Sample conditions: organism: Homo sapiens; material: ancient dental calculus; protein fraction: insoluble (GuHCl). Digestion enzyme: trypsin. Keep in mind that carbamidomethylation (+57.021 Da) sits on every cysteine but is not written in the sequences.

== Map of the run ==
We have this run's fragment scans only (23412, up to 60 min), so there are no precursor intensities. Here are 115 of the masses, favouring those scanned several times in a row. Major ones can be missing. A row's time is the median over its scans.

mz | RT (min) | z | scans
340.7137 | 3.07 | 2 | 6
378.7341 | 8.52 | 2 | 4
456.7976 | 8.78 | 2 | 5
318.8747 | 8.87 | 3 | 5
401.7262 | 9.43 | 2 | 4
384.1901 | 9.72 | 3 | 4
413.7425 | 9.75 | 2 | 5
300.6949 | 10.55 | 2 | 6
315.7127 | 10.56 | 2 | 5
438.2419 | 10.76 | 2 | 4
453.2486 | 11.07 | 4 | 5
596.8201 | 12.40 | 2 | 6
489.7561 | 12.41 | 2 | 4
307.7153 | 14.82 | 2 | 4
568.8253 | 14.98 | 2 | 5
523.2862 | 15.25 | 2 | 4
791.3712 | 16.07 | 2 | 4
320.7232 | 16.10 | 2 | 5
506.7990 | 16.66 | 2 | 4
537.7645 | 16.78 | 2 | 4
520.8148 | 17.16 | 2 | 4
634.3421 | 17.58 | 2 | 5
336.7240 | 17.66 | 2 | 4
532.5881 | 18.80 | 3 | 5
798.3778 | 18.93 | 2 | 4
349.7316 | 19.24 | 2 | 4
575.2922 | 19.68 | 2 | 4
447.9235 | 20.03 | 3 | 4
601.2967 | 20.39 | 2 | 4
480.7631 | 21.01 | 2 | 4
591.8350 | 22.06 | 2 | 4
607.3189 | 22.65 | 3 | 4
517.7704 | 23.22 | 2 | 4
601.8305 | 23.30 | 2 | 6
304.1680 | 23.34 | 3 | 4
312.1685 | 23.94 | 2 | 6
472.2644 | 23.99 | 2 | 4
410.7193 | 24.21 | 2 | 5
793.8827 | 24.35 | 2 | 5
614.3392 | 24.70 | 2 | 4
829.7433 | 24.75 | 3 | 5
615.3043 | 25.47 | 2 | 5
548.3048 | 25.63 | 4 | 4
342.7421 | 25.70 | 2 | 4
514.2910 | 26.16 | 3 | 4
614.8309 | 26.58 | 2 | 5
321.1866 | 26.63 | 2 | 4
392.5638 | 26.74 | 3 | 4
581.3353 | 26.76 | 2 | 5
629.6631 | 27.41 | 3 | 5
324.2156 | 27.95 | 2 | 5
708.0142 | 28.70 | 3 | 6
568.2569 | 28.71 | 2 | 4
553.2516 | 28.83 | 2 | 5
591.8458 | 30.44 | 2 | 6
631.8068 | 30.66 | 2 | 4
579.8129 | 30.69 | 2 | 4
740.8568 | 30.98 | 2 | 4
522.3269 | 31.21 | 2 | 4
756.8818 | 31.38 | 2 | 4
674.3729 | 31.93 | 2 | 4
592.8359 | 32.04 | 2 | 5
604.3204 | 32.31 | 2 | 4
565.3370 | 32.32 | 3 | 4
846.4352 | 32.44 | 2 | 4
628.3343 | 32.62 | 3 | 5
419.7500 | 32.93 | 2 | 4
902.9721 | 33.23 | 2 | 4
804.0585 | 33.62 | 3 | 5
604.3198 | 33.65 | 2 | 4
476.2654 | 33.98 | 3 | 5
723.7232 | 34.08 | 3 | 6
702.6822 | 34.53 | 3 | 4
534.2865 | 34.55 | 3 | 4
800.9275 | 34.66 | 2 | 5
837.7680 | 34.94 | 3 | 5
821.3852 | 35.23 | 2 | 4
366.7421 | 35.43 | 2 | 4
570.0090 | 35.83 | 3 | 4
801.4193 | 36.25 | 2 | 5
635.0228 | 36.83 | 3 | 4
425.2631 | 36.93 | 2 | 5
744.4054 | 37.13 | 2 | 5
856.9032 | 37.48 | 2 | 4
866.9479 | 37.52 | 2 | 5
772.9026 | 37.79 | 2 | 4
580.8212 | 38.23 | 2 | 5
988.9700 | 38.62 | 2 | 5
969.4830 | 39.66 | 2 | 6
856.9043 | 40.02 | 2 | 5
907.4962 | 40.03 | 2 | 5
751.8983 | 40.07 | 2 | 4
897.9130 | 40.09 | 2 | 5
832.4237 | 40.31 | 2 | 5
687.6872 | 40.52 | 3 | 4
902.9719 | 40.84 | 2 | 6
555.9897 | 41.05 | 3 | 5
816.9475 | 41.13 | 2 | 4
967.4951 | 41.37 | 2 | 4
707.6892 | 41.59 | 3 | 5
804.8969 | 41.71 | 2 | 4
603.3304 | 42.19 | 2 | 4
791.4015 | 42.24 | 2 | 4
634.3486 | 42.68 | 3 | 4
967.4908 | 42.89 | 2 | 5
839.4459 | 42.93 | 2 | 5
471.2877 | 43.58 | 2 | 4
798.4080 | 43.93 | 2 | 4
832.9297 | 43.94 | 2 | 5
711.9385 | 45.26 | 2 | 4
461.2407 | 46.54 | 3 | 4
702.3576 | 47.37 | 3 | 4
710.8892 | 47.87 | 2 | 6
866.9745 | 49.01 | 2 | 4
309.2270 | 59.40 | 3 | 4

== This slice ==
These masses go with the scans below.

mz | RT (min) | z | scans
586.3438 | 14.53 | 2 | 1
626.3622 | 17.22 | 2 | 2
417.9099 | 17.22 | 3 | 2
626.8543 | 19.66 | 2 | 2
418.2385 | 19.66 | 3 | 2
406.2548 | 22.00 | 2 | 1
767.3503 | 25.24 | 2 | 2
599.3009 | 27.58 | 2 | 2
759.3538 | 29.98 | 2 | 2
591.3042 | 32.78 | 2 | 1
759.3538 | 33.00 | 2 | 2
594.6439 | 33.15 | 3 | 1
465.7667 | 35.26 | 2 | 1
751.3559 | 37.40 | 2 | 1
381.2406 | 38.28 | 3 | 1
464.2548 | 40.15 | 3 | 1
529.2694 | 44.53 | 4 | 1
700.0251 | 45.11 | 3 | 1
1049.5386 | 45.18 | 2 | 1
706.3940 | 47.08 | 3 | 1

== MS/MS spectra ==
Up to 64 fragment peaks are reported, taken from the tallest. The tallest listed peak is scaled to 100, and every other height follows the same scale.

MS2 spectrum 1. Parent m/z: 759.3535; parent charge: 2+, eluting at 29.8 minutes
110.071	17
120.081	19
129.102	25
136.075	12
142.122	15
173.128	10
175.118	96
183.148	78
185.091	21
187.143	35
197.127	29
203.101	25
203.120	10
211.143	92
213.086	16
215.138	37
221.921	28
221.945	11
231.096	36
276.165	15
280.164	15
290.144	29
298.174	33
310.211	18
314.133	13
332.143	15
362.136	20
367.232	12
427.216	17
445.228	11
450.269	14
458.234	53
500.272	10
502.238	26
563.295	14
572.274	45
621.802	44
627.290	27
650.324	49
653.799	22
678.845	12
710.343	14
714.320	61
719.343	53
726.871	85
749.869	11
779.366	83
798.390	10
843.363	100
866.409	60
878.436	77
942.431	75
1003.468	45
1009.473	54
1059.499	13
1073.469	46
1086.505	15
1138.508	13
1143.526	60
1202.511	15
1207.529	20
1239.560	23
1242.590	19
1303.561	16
Call: LTTEMVESGM[Oxidation]FTR - 0.99
Explained peaks: [(120.081, "imm(F)"), (175.118, "y1"), (187.143, "a2"), (197.127, "b2-H2O"), (215.138, "b2"), (276.165, "y2"), (298.174, "b3-H2O"), (314.133, "internal-TTE-H2O"), (332.143, "internal-TTE"), (362.136, "internal-TEM"), (427.216, "b4-H2O"), (445.228, "b4"), (563.295, "y5-CH4SO"), (627.290, "y5"), (650.324, "y6-CH4SO"), (714.320, "y6"), (779.366, "y7-CH4SO"), (843.363, "y7"), (878.436, "y8-CH4SO"), (942.431, "y8"), (1009.473, "y9-CH4SO"), (1073.469, "y9"), (1138.508, "y10-CH4SO"), (1202.511, "y10"), (1239.560, "y11-CH4SO"), (1303.561, "y11")]

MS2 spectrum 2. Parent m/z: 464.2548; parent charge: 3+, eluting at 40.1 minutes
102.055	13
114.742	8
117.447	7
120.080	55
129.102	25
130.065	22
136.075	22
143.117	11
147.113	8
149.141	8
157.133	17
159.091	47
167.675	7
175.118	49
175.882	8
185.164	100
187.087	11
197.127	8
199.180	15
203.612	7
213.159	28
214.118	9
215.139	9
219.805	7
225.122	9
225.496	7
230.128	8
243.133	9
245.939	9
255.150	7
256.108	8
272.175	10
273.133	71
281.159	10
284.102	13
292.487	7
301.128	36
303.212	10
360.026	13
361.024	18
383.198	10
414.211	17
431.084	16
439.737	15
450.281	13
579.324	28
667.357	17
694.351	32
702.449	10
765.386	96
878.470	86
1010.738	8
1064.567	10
Call: IVNWLADEFKR - 0.99
Explained peaks: [(102.055, "imm(E)"), (120.080, "imm(F)"), (159.091, "imm(W)"), (175.118, "y1"), (185.164, "a2"), (213.159, "b2"), (214.118, "internal-VN"), (273.133, "internal-NW-CO"), (281.159, "y4-H2O²⁺"), (301.128, "internal-NW"), (303.212, "y2"), (383.198, "y6²⁺"), (414.211, "internal-NWL"), (439.737, "y7²⁺"), (450.281, "y3"), (579.324, "y4"), (694.351, "y5"), (765.386, "y6"), (878.470, "y7")]

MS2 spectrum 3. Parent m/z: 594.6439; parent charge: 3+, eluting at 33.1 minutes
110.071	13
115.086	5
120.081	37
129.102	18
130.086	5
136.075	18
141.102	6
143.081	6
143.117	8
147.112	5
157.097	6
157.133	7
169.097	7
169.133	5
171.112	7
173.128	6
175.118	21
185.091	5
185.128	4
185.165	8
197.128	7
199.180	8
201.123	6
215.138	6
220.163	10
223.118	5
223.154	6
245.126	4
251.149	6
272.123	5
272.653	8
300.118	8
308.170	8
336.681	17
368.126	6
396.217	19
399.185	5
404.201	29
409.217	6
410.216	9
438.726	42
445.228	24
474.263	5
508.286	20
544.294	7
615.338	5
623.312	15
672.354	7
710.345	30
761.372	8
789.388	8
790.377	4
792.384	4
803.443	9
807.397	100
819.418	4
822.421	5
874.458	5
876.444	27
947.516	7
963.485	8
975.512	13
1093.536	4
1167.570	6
Call: HIGHVAGFGVPSDVFSR - 0.99
Explained peaks: [(110.071, "imm(H)"), (120.081, "imm(F)"), (129.102, "internal-GV-CO"), (143.117, "internal-IG-CO"), (157.097, "internal-GV"), (169.133, "internal-VP-CO"), (171.112, "internal-IG"), (175.118, "y1"), (185.091, "internal-PS"), (197.128, "internal-VP"), (223.118, "b4²⁺"), (223.154, "a2"), (245.126, "y2-NH3"), (251.149, "b2"), (272.653, "b5²⁺"), (300.118, "internal-PSD"), (308.170, "b3"), (336.681, "b7²⁺"), (399.185, "internal-VPSD"), (404.201, "y7²⁺"), (409.217, "y3"), (410.216, "b8²⁺"), (438.726, "b9²⁺"), (445.228, "b4"), (508.286, "y4"), (544.294, "b5"), (615.338, "b6"), (623.312, "y5"), (672.354, "b7"), (710.345, "y6"), (789.388, "y7-H2O"), (790.377, "y7-NH3"), (807.397, "y7"), (819.418, "b8"), (876.444, "b9"), (947.516, "a10"), (963.485, "y9"), (975.512, "b10"), (1093.536, "y10-NH3"), (1167.570, "y11")]

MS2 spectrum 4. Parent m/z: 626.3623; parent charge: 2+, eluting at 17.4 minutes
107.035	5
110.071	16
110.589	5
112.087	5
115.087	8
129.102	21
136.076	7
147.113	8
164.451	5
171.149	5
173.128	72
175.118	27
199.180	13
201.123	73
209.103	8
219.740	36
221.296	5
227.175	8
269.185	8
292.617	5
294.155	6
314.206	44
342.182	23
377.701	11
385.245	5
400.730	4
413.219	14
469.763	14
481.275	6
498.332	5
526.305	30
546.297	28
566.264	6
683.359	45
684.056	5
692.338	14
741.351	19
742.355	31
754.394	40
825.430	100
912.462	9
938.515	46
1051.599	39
Call: TVLIAAHGNSLR - 0.99
Explained peaks: [(110.071, "imm(H)"), (112.087, "imm(R-NH3)"), (173.128, "a2"), (175.118, "y1"), (199.180, "internal-LI-CO"), (201.123, "b2"), (209.103, "internal-AH"), (227.175, "internal-LI"), (314.206, "b3"), (342.182, "y6²⁺"), (377.701, "y7²⁺"), (413.219, "y8²⁺"), (469.763, "y9²⁺"), (498.332, "b5"), (526.305, "y10²⁺"), (546.297, "y5"), (683.359, "y6"), (754.394, "y7"), (825.430, "y8"), (938.515, "y9"), (1051.599, "y10")]

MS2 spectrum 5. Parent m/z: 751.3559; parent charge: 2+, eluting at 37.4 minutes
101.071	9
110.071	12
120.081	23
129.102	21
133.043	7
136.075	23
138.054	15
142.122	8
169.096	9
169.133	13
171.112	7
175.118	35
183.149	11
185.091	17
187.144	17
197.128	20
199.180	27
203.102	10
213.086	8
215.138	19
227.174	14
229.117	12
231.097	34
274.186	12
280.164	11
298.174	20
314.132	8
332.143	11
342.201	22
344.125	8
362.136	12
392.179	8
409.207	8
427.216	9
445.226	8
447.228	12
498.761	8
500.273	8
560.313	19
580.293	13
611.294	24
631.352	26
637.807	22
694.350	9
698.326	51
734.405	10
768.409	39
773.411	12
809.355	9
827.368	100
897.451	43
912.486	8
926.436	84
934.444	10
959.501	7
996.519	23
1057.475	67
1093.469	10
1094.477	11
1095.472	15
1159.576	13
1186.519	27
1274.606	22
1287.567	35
Compared with scan 1, this peptide measures about 16.00 Da lighter. The peaks in common include that scan's b2, b4 and y1. Moved by the same mass: scan 1's y5 to 611.294, y6 to 698.326, y7 to 827.368, y8 to 926.436, y9 to 1057.475.
Call: LTTEMVESGMFTR - 0.99
Explained peaks: [(120.081, "imm(F)"), (175.118, "y1"), (185.091, "internal-TT-H2O"), (187.144, "a2"), (197.128, "b2-H2O"), (203.102, "internal-TT"), (213.086, "internal-TE-H2O"), (215.138, "b2"), (229.117, "internal-VE"), (231.097, "internal-TE"), (298.174, "b3-H2O"), (314.132, "internal-TTE-H2O"), (332.143, "internal-TTE"), (344.125, "internal-TEM-H2O"), (362.136, "internal-TEM"), (427.216, "b4-H2O"), (445.226, "b4"), (611.294, "y5"), (698.326, "y6"), (809.355, "y7-H2O"), (827.368, "y7"), (926.436, "y8"), (1057.475, "y9"), (1186.519, "y10"), (1287.567, "y11")]

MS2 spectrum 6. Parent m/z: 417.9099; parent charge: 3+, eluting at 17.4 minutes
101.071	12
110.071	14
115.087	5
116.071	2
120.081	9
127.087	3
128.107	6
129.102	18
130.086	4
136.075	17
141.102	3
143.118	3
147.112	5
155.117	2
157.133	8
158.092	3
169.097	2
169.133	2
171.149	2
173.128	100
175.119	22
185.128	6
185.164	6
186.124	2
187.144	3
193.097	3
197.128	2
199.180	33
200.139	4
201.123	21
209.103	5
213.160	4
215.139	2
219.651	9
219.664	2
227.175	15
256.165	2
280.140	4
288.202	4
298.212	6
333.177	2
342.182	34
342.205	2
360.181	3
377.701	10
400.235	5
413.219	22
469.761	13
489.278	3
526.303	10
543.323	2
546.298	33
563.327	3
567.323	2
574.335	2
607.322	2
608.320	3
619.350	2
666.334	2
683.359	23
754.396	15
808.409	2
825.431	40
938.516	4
The same neutral mass as scan 4, at another charge and at about the same time. The peaks in common include scan 4's y6²⁺, y7, y7²⁺, y8, y8²⁺, y9, y9²⁺ and y10²⁺.
Call: TVLIAAHGNSLR - 0.99
Explained peaks: [(110.071, "imm(H)"), (157.133, "internal-IA-CO"), (158.092, "y1-NH3"), (173.128, "a2"), (175.119, "y1"), (185.128, "internal-IA"), (185.164, "internal-VL-CO"), (199.180, "internal-LI-CO"), (201.123, "b2"), (209.103, "internal-AH"), (213.160, "internal-VL"), (227.175, "internal-LI"), (256.165, "internal-IAA"), (280.140, "internal-AAH"), (288.202, "y2"), (298.212, "internal-LIA"), (333.177, "y6-H2O²⁺"), (342.182, "y6²⁺"), (377.701, "y7²⁺"), (413.219, "y8²⁺"), (469.761, "y9²⁺"), (489.278, "y4"), (526.303, "y10²⁺"), (546.298, "y5"), (567.323, "y11-NH3²⁺"), (666.334, "y6-NH3"), (683.359, "y6"), (754.396, "y7"), (808.409, "y8-NH3"), (825.431, "y8"), (938.516, "y9")]

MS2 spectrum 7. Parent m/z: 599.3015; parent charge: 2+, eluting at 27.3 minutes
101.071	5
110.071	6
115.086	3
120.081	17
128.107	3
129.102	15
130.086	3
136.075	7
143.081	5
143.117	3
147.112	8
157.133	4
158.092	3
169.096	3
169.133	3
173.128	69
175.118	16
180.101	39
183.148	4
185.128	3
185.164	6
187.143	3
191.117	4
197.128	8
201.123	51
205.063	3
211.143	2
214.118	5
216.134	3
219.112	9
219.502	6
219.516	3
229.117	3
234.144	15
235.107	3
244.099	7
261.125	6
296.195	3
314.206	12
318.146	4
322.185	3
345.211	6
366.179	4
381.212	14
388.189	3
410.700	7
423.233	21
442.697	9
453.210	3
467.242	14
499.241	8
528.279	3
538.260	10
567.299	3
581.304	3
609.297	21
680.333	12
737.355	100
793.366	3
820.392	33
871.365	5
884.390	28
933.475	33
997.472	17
Call: TVLM[Oxidation]GAADTFR - 0.99
Explained peaks: [(115.086, "internal-AA-CO"), (120.081, "imm(F)"), (143.081, "internal-AA"), (158.092, "y1-NH3"), (173.128, "a2"), (175.118, "y1"), (201.123, "b2"), (205.063, "internal-M[Oxidation]G"), (261.125, "internal-LM[Oxidation]"), (296.195, "b3-H2O"), (314.206, "b3"), (318.146, "internal-LM[Oxidation]G"), (322.185, "y2"), (410.700, "y8-CH4SO²⁺"), (423.233, "y3"), (442.697, "y8²⁺"), (467.242, "y9-CH4SO²⁺"), (499.241, "y9²⁺"), (538.260, "y4"), (567.299, "prec-CH4SO²⁺"), (609.297, "y5"), (680.333, "y6"), (737.355, "y7"), (820.392, "y8-CH4SO"), (884.390, "y8"), (933.475, "y9-CH4SO"), (997.472, "y9")]

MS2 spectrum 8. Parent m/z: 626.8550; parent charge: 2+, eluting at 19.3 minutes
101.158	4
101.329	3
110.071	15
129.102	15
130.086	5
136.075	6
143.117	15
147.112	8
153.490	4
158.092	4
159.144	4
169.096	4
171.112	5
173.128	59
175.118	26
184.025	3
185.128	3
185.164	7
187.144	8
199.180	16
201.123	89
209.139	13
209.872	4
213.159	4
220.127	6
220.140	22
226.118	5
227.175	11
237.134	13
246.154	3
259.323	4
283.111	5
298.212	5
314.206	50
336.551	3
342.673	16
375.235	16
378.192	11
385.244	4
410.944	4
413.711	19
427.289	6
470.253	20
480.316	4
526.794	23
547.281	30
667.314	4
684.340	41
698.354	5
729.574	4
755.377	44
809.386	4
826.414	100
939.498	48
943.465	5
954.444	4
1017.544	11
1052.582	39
Compared with scan 4, the neutral mass is about 0.99 Da heavier. The peaks in common include scan 4's b2, b3 and y1. Moved by the same mass, divided by the ion's charge: scan 4's y5 to 547.281, y6 to 684.340, y6²⁺ to 342.673, y7 to 755.377, y7²⁺ to 378.192.
Call: TVLIAAHGN[Deamidated]SLR - 0.98
Explained peaks: [(110.071, "imm(H)"), (158.092, "y1-NH3"), (173.128, "a2"), (175.118, "y1"), (185.128, "internal-IA"), (185.164, "internal-VL-CO"), (199.180, "internal-LI-CO"), (201.123, "b2"), (213.159, "internal-VL"), (227.175, "internal-LI"), (298.212, "internal-LIA"), (314.206, "b3"), (342.673, "y6²⁺"), (375.235, "y3"), (378.192, "y7²⁺"), (413.711, "y8²⁺"), (427.289, "b4"), (470.253, "y9²⁺"), (480.316, "b5-H2O"), (526.794, "y10²⁺"), (547.281, "y5"), (667.314, "y6-NH3"), (684.340, "y6"), (755.377, "y7"), (809.386, "y8-NH3"), (826.414, "y8"), (939.498, "y9"), (1052.582, "y10")]

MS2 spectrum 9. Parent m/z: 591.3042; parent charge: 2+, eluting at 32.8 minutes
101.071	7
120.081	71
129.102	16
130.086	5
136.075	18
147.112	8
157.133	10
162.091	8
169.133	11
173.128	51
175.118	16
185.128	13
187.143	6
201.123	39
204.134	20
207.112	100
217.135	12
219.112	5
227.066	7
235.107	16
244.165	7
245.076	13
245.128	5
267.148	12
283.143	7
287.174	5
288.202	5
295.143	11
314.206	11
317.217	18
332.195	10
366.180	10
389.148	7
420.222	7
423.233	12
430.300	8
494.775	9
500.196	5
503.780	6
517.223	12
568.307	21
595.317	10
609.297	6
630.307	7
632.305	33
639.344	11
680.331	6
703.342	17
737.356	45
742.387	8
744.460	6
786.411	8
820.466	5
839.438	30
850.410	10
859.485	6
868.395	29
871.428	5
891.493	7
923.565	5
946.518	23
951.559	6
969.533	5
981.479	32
Relative to scan 7, this peptide measures about 15.99 Da lighter. Shared peaks include that scan's b2, b3, y1, y3, y5, y6 and y7. Moved by the same mass: that scan's y8 to 868.395, y9 to 981.479.
Call: TVLMGAADTFR - 0.99
Explained peaks: [(120.081, "imm(F)"), (173.128, "a2"), (175.118, "y1"), (201.123, "b2"), (314.206, "b3"), (423.233, "y3"), (609.297, "y5"), (680.331, "y6"), (737.356, "y7"), (868.395, "y8"), (981.479, "y9")]

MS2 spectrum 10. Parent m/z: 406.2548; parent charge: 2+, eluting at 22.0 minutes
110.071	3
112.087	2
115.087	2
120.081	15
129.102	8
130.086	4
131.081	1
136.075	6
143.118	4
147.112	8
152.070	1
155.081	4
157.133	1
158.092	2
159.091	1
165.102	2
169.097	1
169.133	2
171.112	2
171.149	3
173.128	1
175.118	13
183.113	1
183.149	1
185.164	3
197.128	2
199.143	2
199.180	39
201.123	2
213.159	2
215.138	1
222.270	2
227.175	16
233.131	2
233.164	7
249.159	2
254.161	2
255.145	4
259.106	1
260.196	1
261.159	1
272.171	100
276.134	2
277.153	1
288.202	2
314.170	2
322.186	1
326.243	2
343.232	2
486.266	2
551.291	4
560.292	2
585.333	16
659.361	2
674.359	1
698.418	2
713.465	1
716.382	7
Call: LIVVDPR - 0.75
Explained peaks: [(112.087, "imm(R-NH3)"), (158.092, "y1-NH3"), (171.149, "internal-VV-CO"), (175.118, "y1"), (185.164, "internal-IV-CO"), (199.143, "internal-VV"), (199.180, "a2"), (213.159, "internal-IV"), (227.175, "b2"), (254.161, "y2-H2O"), (255.145, "y2-NH3"), (272.171, "y2"), (314.170, "internal-VVD"), (326.243, "b3"), (486.266, "y4"), (585.333, "y5"), (698.418, "y6")]

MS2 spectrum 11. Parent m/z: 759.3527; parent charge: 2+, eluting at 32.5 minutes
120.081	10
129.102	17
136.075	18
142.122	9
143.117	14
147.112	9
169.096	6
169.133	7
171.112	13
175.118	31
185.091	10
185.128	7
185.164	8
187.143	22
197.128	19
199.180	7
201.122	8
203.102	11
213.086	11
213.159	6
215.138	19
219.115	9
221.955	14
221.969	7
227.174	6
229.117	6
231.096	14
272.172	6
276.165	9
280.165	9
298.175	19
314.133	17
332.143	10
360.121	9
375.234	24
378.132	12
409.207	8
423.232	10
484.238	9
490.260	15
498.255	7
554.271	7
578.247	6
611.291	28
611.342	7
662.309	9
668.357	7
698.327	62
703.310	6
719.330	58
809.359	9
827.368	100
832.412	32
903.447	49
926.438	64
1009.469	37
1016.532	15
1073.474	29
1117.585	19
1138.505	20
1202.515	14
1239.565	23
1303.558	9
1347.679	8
The same precursor as scan 1, but 3 min later. A modification may sit on another residue here, which would move the fragments between the two sites. Recurring here: scan 1's b2, y1, y2, y9, y10 and y11.
Call: LTTEM[Oxidation]VESGMFTR - 0.99
Explained peaks: [(120.081, "imm(F)"), (175.118, "y1"), (185.091, "internal-TT-H2O"), (187.143, "a2"), (197.128, "b2-H2O"), (201.122, "internal-VE-CO"), (203.102, "internal-TT"), (213.086, "internal-TE-H2O"), (215.138, "b2"), (229.117, "internal-VE"), (231.096, "internal-TE"), (276.165, "y2"), (298.175, "b3-H2O"), (314.133, "internal-TTE-H2O"), (332.143, "internal-TTE"), (360.121, "internal-TEM[Oxidation]-H2O"), (378.132, "internal-TEM[Oxidation]"), (423.232, "y3"), (554.271, "y4"), (611.291, "y5"), (698.327, "y6"), (809.359, "y7-H2O"), (827.368, "y7"), (926.438, "y8"), (1009.469, "y9-CH4SO"), (1073.474, "y9"), (1202.515, "y10"), (1239.565, "y11-CH4SO"), (1303.558, "y11")]

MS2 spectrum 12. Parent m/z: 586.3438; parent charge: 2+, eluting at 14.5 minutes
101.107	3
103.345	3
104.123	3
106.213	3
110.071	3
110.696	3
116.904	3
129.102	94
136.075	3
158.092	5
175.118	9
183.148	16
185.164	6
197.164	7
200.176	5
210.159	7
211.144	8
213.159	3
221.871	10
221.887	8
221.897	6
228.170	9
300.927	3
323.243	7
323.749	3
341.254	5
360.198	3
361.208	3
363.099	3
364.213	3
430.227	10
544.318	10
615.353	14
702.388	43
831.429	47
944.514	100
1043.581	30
Call: KVIESAIANAR - 0.50 / KVLESAIANAR - 0.50
Explained peaks, assuming the first: [(101.107, "a1"), (158.092, "y1-NH3"), (175.118, "y1"), (185.164, "internal-VI-CO"), (200.176, "a2"), (210.159, "b2-H2O"), (211.144, "b2-NH3"), (213.159, "internal-VI"), (228.170, "b2"), (323.243, "b3-H2O"), (341.254, "b3"), (360.198, "y3"), (544.318, "y5"), (615.353, "y6"), (702.388, "y7"), (831.429, "y8"), (944.514, "y9"), (1043.581, "y10")]

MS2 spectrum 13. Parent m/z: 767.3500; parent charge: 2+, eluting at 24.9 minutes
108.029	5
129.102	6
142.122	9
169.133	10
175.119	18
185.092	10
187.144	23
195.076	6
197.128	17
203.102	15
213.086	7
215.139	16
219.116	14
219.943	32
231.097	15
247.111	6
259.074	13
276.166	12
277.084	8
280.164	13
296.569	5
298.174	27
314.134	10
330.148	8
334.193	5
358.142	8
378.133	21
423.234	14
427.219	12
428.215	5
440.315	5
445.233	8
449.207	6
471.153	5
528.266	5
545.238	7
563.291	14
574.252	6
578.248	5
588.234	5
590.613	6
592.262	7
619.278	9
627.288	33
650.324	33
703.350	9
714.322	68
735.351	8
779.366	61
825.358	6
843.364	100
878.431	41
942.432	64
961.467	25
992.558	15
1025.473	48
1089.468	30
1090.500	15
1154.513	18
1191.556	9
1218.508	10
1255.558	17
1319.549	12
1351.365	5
Against scan 1, the neutral mass is about 15.99 Da heavier. Recurring here: scan 1's b2, b4, y1, y2, y5, y6, y7 and y8. Moved by the same mass: scan 1's y9 to 1089.468, y10 to 1218.508, y11 to 1319.549.
Call: LTTEM[Oxidation]VESGM[Oxidation]FTR - 0.99
Explained peaks: [(175.119, "y1"), (185.092, "internal-TT-H2O"), (187.144, "a2"), (197.128, "b2-H2O"), (203.102, "internal-TT"), (213.086, "internal-TE-H2O"), (215.139, "b2"), (219.116, "internal-M[Oxidation]V-CO"), (231.097, "internal-TE"), (247.111, "internal-M[Oxidation]V"), (259.074, "internal-EM[Oxidation]-H2O"), (276.166, "y2"), (277.084, "internal-EM[Oxidation]"), (298.174, "b3-H2O"), (378.133, "internal-TEM[Oxidation]"), (423.234, "y3"), (427.219, "b4-H2O"), (445.233, "b4"), (528.266, "b5-CH4SO"), (545.238, "y9²⁺"), (563.291, "y5-CH4SO"), (574.252, "b5-H2O"), (592.262, "b5"), (627.288, "y5"), (650.324, "y6-CH4SO"), (714.322, "y6"), (735.351, "prec-CH4SO²⁺"), (779.366, "y7-CH4SO"), (825.358, "y7-H2O"), (843.364, "y7"), (878.431, "y8-CH4SO"), (942.432, "y8"), (1025.473, "y9-CH4SO"), (1089.468, "y9"), (1154.513, "y10-CH4SO"), (1218.508, "y10"), (1255.558, "y11-CH4SO"), (1319.549, "y11")]

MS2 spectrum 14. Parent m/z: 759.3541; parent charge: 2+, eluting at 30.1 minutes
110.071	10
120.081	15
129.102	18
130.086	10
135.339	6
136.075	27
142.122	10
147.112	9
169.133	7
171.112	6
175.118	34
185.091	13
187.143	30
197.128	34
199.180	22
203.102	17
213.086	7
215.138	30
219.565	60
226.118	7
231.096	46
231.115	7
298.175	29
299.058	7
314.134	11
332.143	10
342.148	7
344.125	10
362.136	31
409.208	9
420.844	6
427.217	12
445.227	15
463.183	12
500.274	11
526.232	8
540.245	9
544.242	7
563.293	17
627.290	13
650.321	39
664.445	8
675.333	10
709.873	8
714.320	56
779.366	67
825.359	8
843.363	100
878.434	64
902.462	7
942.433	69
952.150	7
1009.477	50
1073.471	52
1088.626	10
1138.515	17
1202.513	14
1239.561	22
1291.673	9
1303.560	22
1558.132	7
The same precursor as scan 1 and at about the same time. Shared peaks include that scan's y1, y5, y6, y7, y8, y9, y10 and y11.
Call: LTTEMVESGM[Oxidation]FTR - 0.99
Explained peaks: [(120.081, "imm(F)"), (175.118, "y1"), (185.091, "internal-TT-H2O"), (187.143, "a2"), (197.128, "b2-H2O"), (203.102, "internal-TT"), (213.086, "internal-TE-H2O"), (215.138, "b2"), (231.096, "internal-TE"), (231.115, "internal-MV"), (298.175, "b3-H2O"), (314.134, "internal-TTE-H2O"), (332.143, "internal-TTE"), (344.125, "internal-TEM-H2O"), (362.136, "internal-TEM"), (427.217, "b4-H2O"), (445.227, "b4"), (463.183, "internal-TTEM"), (563.293, "y5-CH4SO"), (627.290, "y5"), (650.321, "y6-CH4SO"), (675.333, "b6"), (714.320, "y6"), (779.366, "y7-CH4SO"), (825.359, "y7-H2O"), (843.363, "y7"), (878.434, "y8-CH4SO"), (942.433, "y8"), (1009.477, "y9-CH4SO"), (1073.471, "y9"), (1138.515, "y10-CH4SO"), (1202.513, "y10"), (1239.561, "y11-CH4SO"), (1303.560, "y11")]

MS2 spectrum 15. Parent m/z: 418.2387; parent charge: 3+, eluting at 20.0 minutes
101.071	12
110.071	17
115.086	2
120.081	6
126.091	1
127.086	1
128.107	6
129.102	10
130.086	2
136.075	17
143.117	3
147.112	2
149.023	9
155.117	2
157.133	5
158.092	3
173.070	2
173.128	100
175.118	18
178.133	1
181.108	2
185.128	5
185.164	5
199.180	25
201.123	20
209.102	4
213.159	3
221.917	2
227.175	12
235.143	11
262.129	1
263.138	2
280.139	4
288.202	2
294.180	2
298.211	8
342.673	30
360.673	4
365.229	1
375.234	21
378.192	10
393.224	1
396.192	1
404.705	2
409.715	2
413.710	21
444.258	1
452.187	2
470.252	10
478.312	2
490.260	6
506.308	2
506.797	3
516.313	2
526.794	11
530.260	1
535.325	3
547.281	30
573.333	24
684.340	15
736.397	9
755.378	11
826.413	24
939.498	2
The same neutral mass as scan 8, at another charge. Recurring here: scan 8's y6²⁺, y7, y7²⁺, y8, y8²⁺, y9, y9²⁺ and y10²⁺.
Call: TVLIAAHGN[Deamidated]SLR - 0.99
Explained peaks: [(110.071, "imm(H)"), (157.133, "internal-IA-CO"), (158.092, "y1-NH3"), (173.128, "a2"), (175.118, "y1"), (181.108, "internal-AH-CO"), (185.128, "internal-IA"), (185.164, "internal-VL-CO"), (199.180, "internal-LI-CO"), (201.123, "b2"), (209.102, "internal-AH"), (213.159, "internal-VL"), (227.175, "internal-LI"), (280.139, "internal-AAH"), (288.202, "y2"), (298.211, "internal-LIA"), (342.673, "y6²⁺"), (375.234, "y3"), (378.192, "y7²⁺"), (393.224, "internal-IAAH"), (404.705, "y8-H2O²⁺"), (413.710, "y8²⁺"), (470.252, "y9²⁺"), (490.260, "y4"), (526.794, "y10²⁺"), (530.260, "y5-NH3"), (547.281, "y5"), (684.340, "y6"), (755.378, "y7"), (826.413, "y8"), (939.498, "y9")]

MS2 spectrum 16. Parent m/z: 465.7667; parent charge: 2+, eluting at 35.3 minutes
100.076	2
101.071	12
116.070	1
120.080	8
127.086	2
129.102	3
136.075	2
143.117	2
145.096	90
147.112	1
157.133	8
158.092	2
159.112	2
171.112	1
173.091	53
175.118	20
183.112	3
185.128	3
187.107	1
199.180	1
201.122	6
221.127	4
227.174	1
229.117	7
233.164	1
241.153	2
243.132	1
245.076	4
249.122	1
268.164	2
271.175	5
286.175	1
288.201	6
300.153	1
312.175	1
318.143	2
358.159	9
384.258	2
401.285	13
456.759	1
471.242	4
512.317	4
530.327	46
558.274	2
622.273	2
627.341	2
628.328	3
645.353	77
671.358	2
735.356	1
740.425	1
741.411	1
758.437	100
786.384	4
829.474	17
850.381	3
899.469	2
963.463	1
Call: TALDELIR - 0.99
Explained peaks: [(145.096, "a2"), (157.133, "internal-AL-CO"), (158.092, "y1-NH3"), (173.091, "b2"), (175.118, "y1"), (185.128, "internal-AL"), (199.180, "internal-LI-CO"), (201.122, "internal-LD-CO"), (227.174, "internal-LI"), (229.117, "internal-LD"), (243.132, "internal-EL"), (245.076, "internal-DE"), (268.164, "b3-H2O"), (271.175, "y2-NH3"), (286.175, "b3"), (288.201, "y2"), (300.153, "internal-ALD"), (358.159, "internal-LDE"), (384.258, "y3-NH3"), (401.285, "y3"), (456.759, "prec-H2O²⁺"), (471.242, "internal-LDEL"), (512.317, "y4-H2O"), (530.327, "y4"), (627.341, "y5-H2O"), (628.328, "y5-NH3"), (645.353, "y5"), (740.425, "y6-H2O"), (741.411, "y6-NH3"), (758.437, "y6"), (829.474, "y7")]

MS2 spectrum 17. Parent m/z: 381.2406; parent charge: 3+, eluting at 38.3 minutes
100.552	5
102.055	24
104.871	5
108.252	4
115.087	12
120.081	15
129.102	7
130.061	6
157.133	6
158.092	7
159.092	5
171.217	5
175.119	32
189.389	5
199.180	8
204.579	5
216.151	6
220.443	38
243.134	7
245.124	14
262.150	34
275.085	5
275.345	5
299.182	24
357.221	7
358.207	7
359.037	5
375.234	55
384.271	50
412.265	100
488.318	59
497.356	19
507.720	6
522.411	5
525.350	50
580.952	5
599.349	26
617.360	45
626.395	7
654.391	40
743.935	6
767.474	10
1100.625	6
Call: LLAARELSLR - 0.60
Explained peaks: [(102.055, "imm(E)"), (158.092, "y1-NH3"), (175.119, "y1"), (199.180, "a2"), (243.134, "internal-EL"), (299.182, "internal-AAR"), (357.221, "y3-H2O"), (358.207, "y3-NH3"), (375.234, "y3"), (412.265, "internal-LAAR"), (488.318, "y4"), (497.356, "a5"), (525.350, "b5"), (599.349, "y5-H2O"), (617.360, "y5"), (626.395, "a6"), (654.391, "b6"), (767.474, "b7")]

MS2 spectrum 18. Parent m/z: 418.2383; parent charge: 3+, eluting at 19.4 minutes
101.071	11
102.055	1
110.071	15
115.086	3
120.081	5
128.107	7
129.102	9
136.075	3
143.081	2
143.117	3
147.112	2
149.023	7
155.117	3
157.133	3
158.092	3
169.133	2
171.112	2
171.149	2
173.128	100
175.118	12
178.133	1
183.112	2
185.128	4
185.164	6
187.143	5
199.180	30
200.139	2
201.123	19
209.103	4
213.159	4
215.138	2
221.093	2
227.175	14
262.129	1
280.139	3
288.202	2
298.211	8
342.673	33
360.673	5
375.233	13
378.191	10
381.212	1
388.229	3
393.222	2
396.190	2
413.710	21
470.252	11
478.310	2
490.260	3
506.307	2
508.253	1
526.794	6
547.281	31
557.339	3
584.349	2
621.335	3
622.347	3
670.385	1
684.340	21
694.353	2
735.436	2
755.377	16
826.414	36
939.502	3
Same precursor as scan 15. The peaks in common include that scan's y6²⁺, y7, y7²⁺, y8, y8²⁺, y9, y9²⁺ and y10²⁺.
Call: TVLIAAHGN[Deamidated]SLR - 0.99
Explained peaks: [(110.071, "imm(H)"), (115.086, "internal-AA-CO"), (143.081, "internal-AA"), (157.133, "internal-IA-CO"), (158.092, "y1-NH3"), (173.128, "a2"), (175.118, "y1"), (183.112, "b2-H2O"), (185.128, "internal-IA"), (185.164, "internal-VL-CO"), (199.180, "internal-LI-CO"), (201.123, "b2"), (209.103, "internal-AH"), (213.159, "internal-VL"), (227.175, "internal-LI"), (280.139, "internal-AAH"), (288.202, "y2"), (298.211, "internal-LIA"), (342.673, "y6²⁺"), (375.233, "y3"), (378.191, "y7²⁺"), (393.222, "internal-IAAH"), (413.710, "y8²⁺"), (470.252, "y9²⁺"), (490.260, "y4"), (526.794, "y10²⁺"), (547.281, "y5"), (684.340, "y6"), (755.377, "y7"), (826.414, "y8"), (939.502, "y9")]

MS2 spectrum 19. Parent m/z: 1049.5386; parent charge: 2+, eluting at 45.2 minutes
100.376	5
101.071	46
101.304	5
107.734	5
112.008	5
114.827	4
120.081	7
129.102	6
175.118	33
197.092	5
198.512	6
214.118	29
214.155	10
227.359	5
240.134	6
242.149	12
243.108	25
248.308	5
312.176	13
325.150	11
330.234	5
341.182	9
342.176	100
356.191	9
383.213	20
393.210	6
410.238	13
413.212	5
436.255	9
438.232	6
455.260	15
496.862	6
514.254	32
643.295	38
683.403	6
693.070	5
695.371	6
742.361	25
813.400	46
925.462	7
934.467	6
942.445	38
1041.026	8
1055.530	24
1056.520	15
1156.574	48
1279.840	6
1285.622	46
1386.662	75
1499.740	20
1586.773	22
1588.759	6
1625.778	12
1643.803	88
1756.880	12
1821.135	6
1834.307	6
Call: VNQIGSLTETLEAVEMAHR - 0.99
Explained peaks: [(101.071, "imm(Q)"), (175.118, "y1"), (197.092, "b2-NH3"), (214.118, "b2"), (214.155, "internal-QI-CO"), (242.149, "internal-QI"), (243.108, "internal-NQ"), (312.176, "y2"), (325.150, "b3-NH3"), (342.176, "b3"), (356.191, "internal-NQI"), (383.213, "y3"), (413.212, "internal-NQIG"), (438.232, "b4-NH3"), (455.260, "b4"), (514.254, "y4"), (643.295, "y5"), (695.371, "b7-NH3"), (742.361, "y6"), (813.400, "y7"), (925.462, "b9-NH3"), (934.467, "y17-NH3²⁺"), (942.445, "y8"), (1055.530, "y9"), (1156.574, "y10"), (1285.622, "y11"), (1386.662, "y12"), (1499.740, "y13"), (1586.773, "y14"), (1625.778, "y15-H2O"), (1643.803, "y15"), (1756.880, "y16")]

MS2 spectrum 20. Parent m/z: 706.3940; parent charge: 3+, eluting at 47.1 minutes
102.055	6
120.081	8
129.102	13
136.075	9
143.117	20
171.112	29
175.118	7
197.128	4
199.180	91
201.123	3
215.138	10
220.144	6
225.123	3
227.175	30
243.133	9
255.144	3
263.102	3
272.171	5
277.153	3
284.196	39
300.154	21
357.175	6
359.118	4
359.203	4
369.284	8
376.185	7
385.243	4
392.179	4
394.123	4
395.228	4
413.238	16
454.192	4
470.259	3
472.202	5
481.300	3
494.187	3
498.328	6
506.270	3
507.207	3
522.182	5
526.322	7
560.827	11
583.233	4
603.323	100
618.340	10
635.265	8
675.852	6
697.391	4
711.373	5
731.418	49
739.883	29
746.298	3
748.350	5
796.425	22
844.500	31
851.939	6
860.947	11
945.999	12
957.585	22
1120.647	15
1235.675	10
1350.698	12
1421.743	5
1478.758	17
Call: IIGLELGADDYLIKPFSPR - 0.99
Explained peaks: [(102.055, "imm(E)"), (120.081, "imm(F)"), (136.075, "imm(Y)"), (143.117, "internal-IG-CO"), (171.112, "internal-IG"), (175.118, "y1"), (199.180, "a2"), (215.138, "internal-LE-CO"), (225.123, "internal-LE-H2O"), (227.175, "b2"), (243.133, "internal-LE"), (255.144, "y2-NH3"), (272.171, "y2"), (277.153, "internal-YL"), (284.196, "b3"), (300.154, "internal-GLE"), (357.175, "internal-LGAD"), (359.118, "internal-GADD"), (359.203, "y3"), (392.179, "internal-DYL"), (394.123, "internal-DDY"), (413.238, "internal-IGLE"), (498.328, "a5"), (506.270, "y4"), (507.207, "internal-DDYL"), (526.322, "b5"), (560.827, "y9²⁺"), (603.323, "y5"), (618.340, "y10²⁺"), (675.852, "y11²⁺"), (711.373, "y12²⁺"), (731.418, "y6"), (739.883, "y13²⁺"), (796.425, "y14²⁺"), (844.500, "y7"), (851.939, "y15-H2O²⁺"), (860.947, "y15²⁺"), (945.999, "y17²⁺"), (957.585, "y8"), (1120.647, "y9"), (1235.675, "y10"), (1350.698, "y11"), (1421.743, "y12"), (1478.758, "y13")]

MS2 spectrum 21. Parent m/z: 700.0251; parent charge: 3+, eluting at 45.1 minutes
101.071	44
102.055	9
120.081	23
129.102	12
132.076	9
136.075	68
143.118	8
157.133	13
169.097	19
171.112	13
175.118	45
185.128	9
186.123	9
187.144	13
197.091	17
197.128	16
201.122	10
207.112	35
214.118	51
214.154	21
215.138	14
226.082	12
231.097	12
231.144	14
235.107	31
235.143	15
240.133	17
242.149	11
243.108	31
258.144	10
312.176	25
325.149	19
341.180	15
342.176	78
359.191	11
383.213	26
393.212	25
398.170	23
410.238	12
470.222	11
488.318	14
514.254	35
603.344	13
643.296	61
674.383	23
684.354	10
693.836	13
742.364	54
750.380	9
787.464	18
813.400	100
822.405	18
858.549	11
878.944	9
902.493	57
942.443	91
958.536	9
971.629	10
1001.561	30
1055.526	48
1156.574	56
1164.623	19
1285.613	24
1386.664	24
Same neutral mass as scan 19, at another charge and at about the same time. The peaks in common include that scan's y5, y6, y7, y8, y9, y10, y11 and y12.
Call: VNQIGSLTETLEAVEMAHR - 0.99
Explained peaks: [(101.071, "imm(Q)"), (102.055, "imm(E)"), (143.118, "internal-IG-CO"), (171.112, "internal-IG"), (175.118, "y1"), (186.123, "a2"), (187.144, "internal-LT-CO"), (197.091, "b2-NH3"), (197.128, "internal-LT-H2O"), (201.122, "internal-SL"), (214.118, "b2"), (214.154, "internal-QI-CO"), (215.138, "internal-LT"), (231.097, "internal-TE"), (240.133, "internal-IGS-H2O"), (242.149, "internal-QI"), (243.108, "internal-NQ"), (258.144, "internal-IGS"), (312.176, "y2"), (325.149, "b3-NH3"), (342.176, "b3"), (359.191, "internal-GSLT"), (383.213, "y3"), (514.254, "y4"), (643.296, "y5"), (693.836, "y12²⁺"), (742.364, "y6"), (750.380, "y13²⁺"), (813.400, "y7"), (822.405, "y15²⁺"), (878.944, "y16²⁺"), (942.443, "y8"), (1055.526, "y9"), (1156.574, "y10"), (1285.613, "y11"), (1386.664, "y12")]

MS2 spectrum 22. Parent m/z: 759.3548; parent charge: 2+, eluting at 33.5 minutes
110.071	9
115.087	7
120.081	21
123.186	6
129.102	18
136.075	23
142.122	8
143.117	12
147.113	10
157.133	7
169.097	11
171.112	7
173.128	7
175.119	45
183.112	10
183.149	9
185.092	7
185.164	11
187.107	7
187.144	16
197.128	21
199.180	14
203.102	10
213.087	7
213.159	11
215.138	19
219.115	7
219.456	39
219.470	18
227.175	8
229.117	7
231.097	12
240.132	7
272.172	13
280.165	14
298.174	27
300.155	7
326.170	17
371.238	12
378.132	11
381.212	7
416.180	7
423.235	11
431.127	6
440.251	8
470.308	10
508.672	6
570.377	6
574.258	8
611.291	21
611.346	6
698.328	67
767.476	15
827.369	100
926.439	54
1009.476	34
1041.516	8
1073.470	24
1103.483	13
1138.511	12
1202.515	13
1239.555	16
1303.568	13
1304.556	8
Same precursor as scan 14, but 3 min later. A modification may sit on another residue here, which would move the fragments between the two sites. Recurring here: that scan's b2, y1, y9, y10 and y11.
Call: LTTEM[Oxidation]VESGMFTR - 0.99
Explained peaks: [(120.081, "imm(F)"), (175.119, "y1"), (185.092, "internal-TT-H2O"), (187.144, "a2"), (197.128, "b2-H2O"), (203.102, "internal-TT"), (213.087, "internal-TE-H2O"), (215.138, "b2"), (229.117, "internal-VE"), (231.097, "internal-TE"), (298.174, "b3-H2O"), (378.132, "internal-TEM[Oxidation]"), (423.235, "y3"), (574.258, "b5-H2O"), (611.291, "y5"), (698.328, "y6"), (827.369, "y7"), (926.439, "y8"), (1009.476, "y9-CH4SO"), (1073.470, "y9"), (1138.511, "y10-CH4SO"), (1202.515, "y10"), (1303.568, "y11")]

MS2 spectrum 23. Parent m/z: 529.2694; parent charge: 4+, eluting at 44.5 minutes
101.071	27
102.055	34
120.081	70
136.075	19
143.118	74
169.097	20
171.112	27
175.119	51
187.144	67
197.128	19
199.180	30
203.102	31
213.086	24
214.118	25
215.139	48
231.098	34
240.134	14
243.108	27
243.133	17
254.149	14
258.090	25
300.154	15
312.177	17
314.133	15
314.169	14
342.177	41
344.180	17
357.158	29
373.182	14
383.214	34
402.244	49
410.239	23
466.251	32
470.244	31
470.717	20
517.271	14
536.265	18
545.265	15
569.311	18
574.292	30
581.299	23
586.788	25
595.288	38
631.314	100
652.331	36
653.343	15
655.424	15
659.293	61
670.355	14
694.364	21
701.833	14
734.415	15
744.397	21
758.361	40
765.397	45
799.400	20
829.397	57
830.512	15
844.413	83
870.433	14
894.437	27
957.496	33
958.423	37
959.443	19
Compared with scan 19, the neutral mass is about 15.99 Da heavier. The peaks in common include that scan's b2, b3, y1, y2 and y3. Moved by the same mass: scan 19's y5 to 659.293, y6 to 758.361, y7 to 829.397.
Call: VNQIGSLTETLEAVEM[Oxidation]AHR - 0.99
Explained peaks: [(101.071, "imm(Q)"), (102.055, "imm(E)"), (175.119, "y1"), (214.118, "b2"), (300.154, "internal-EAV"), (312.177, "y2"), (314.169, "internal-LEA"), (342.177, "b3"), (344.180, "internal-LTE"), (383.214, "y3"), (466.251, "y4-CH4SO"), (470.717, "y8-H2O²⁺"), (536.265, "y9²⁺"), (581.299, "b6-H2O"), (586.788, "y10²⁺"), (659.293, "y5"), (694.364, "y6-CH4SO"), (701.833, "y12²⁺"), (758.361, "y6"), (765.397, "y7-CH4SO"), (829.397, "y7"), (894.437, "y8-CH4SO")]

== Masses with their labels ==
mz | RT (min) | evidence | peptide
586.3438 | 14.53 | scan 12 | KVIESAIANAR (I or L uncertain)
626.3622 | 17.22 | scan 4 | TVLIAAHGNSLR
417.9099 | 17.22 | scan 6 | TVLIAAHGNSLR
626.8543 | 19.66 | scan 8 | TVLIAAHGN[Deamidated]SLR
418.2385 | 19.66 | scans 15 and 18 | TVLIAAHGN[Deamidated]SLR
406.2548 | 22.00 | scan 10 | LIVVDPR (uncertain)
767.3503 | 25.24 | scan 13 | LTTEM[Oxidation]VESGM[Oxidation]FTR
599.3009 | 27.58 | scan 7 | TVLM[Oxidation]GAADTFR
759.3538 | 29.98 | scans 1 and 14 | LTTEMVESGM[Oxidation]FTR
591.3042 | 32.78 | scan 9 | TVLMGAADTFR
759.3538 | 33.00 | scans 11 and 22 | LTTEM[Oxidation]VESGMFTR
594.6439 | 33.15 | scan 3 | HIGHVAGFGVPSDVFSR
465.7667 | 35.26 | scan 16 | TALDELIR
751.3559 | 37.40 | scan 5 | LTTEMVESGMFTR
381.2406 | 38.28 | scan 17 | LLAARELSLR (uncertain)
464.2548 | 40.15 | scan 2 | IVNWLADEFKR
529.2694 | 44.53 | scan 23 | VNQIGSLTETLEAVEM[Oxidation]AHR
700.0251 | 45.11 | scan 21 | VNQIGSLTETLEAVEMAHR
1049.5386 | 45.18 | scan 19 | VNQIGSLTETLEAVEMAHR
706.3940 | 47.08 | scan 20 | IIGLELGADDYLIKPFSPR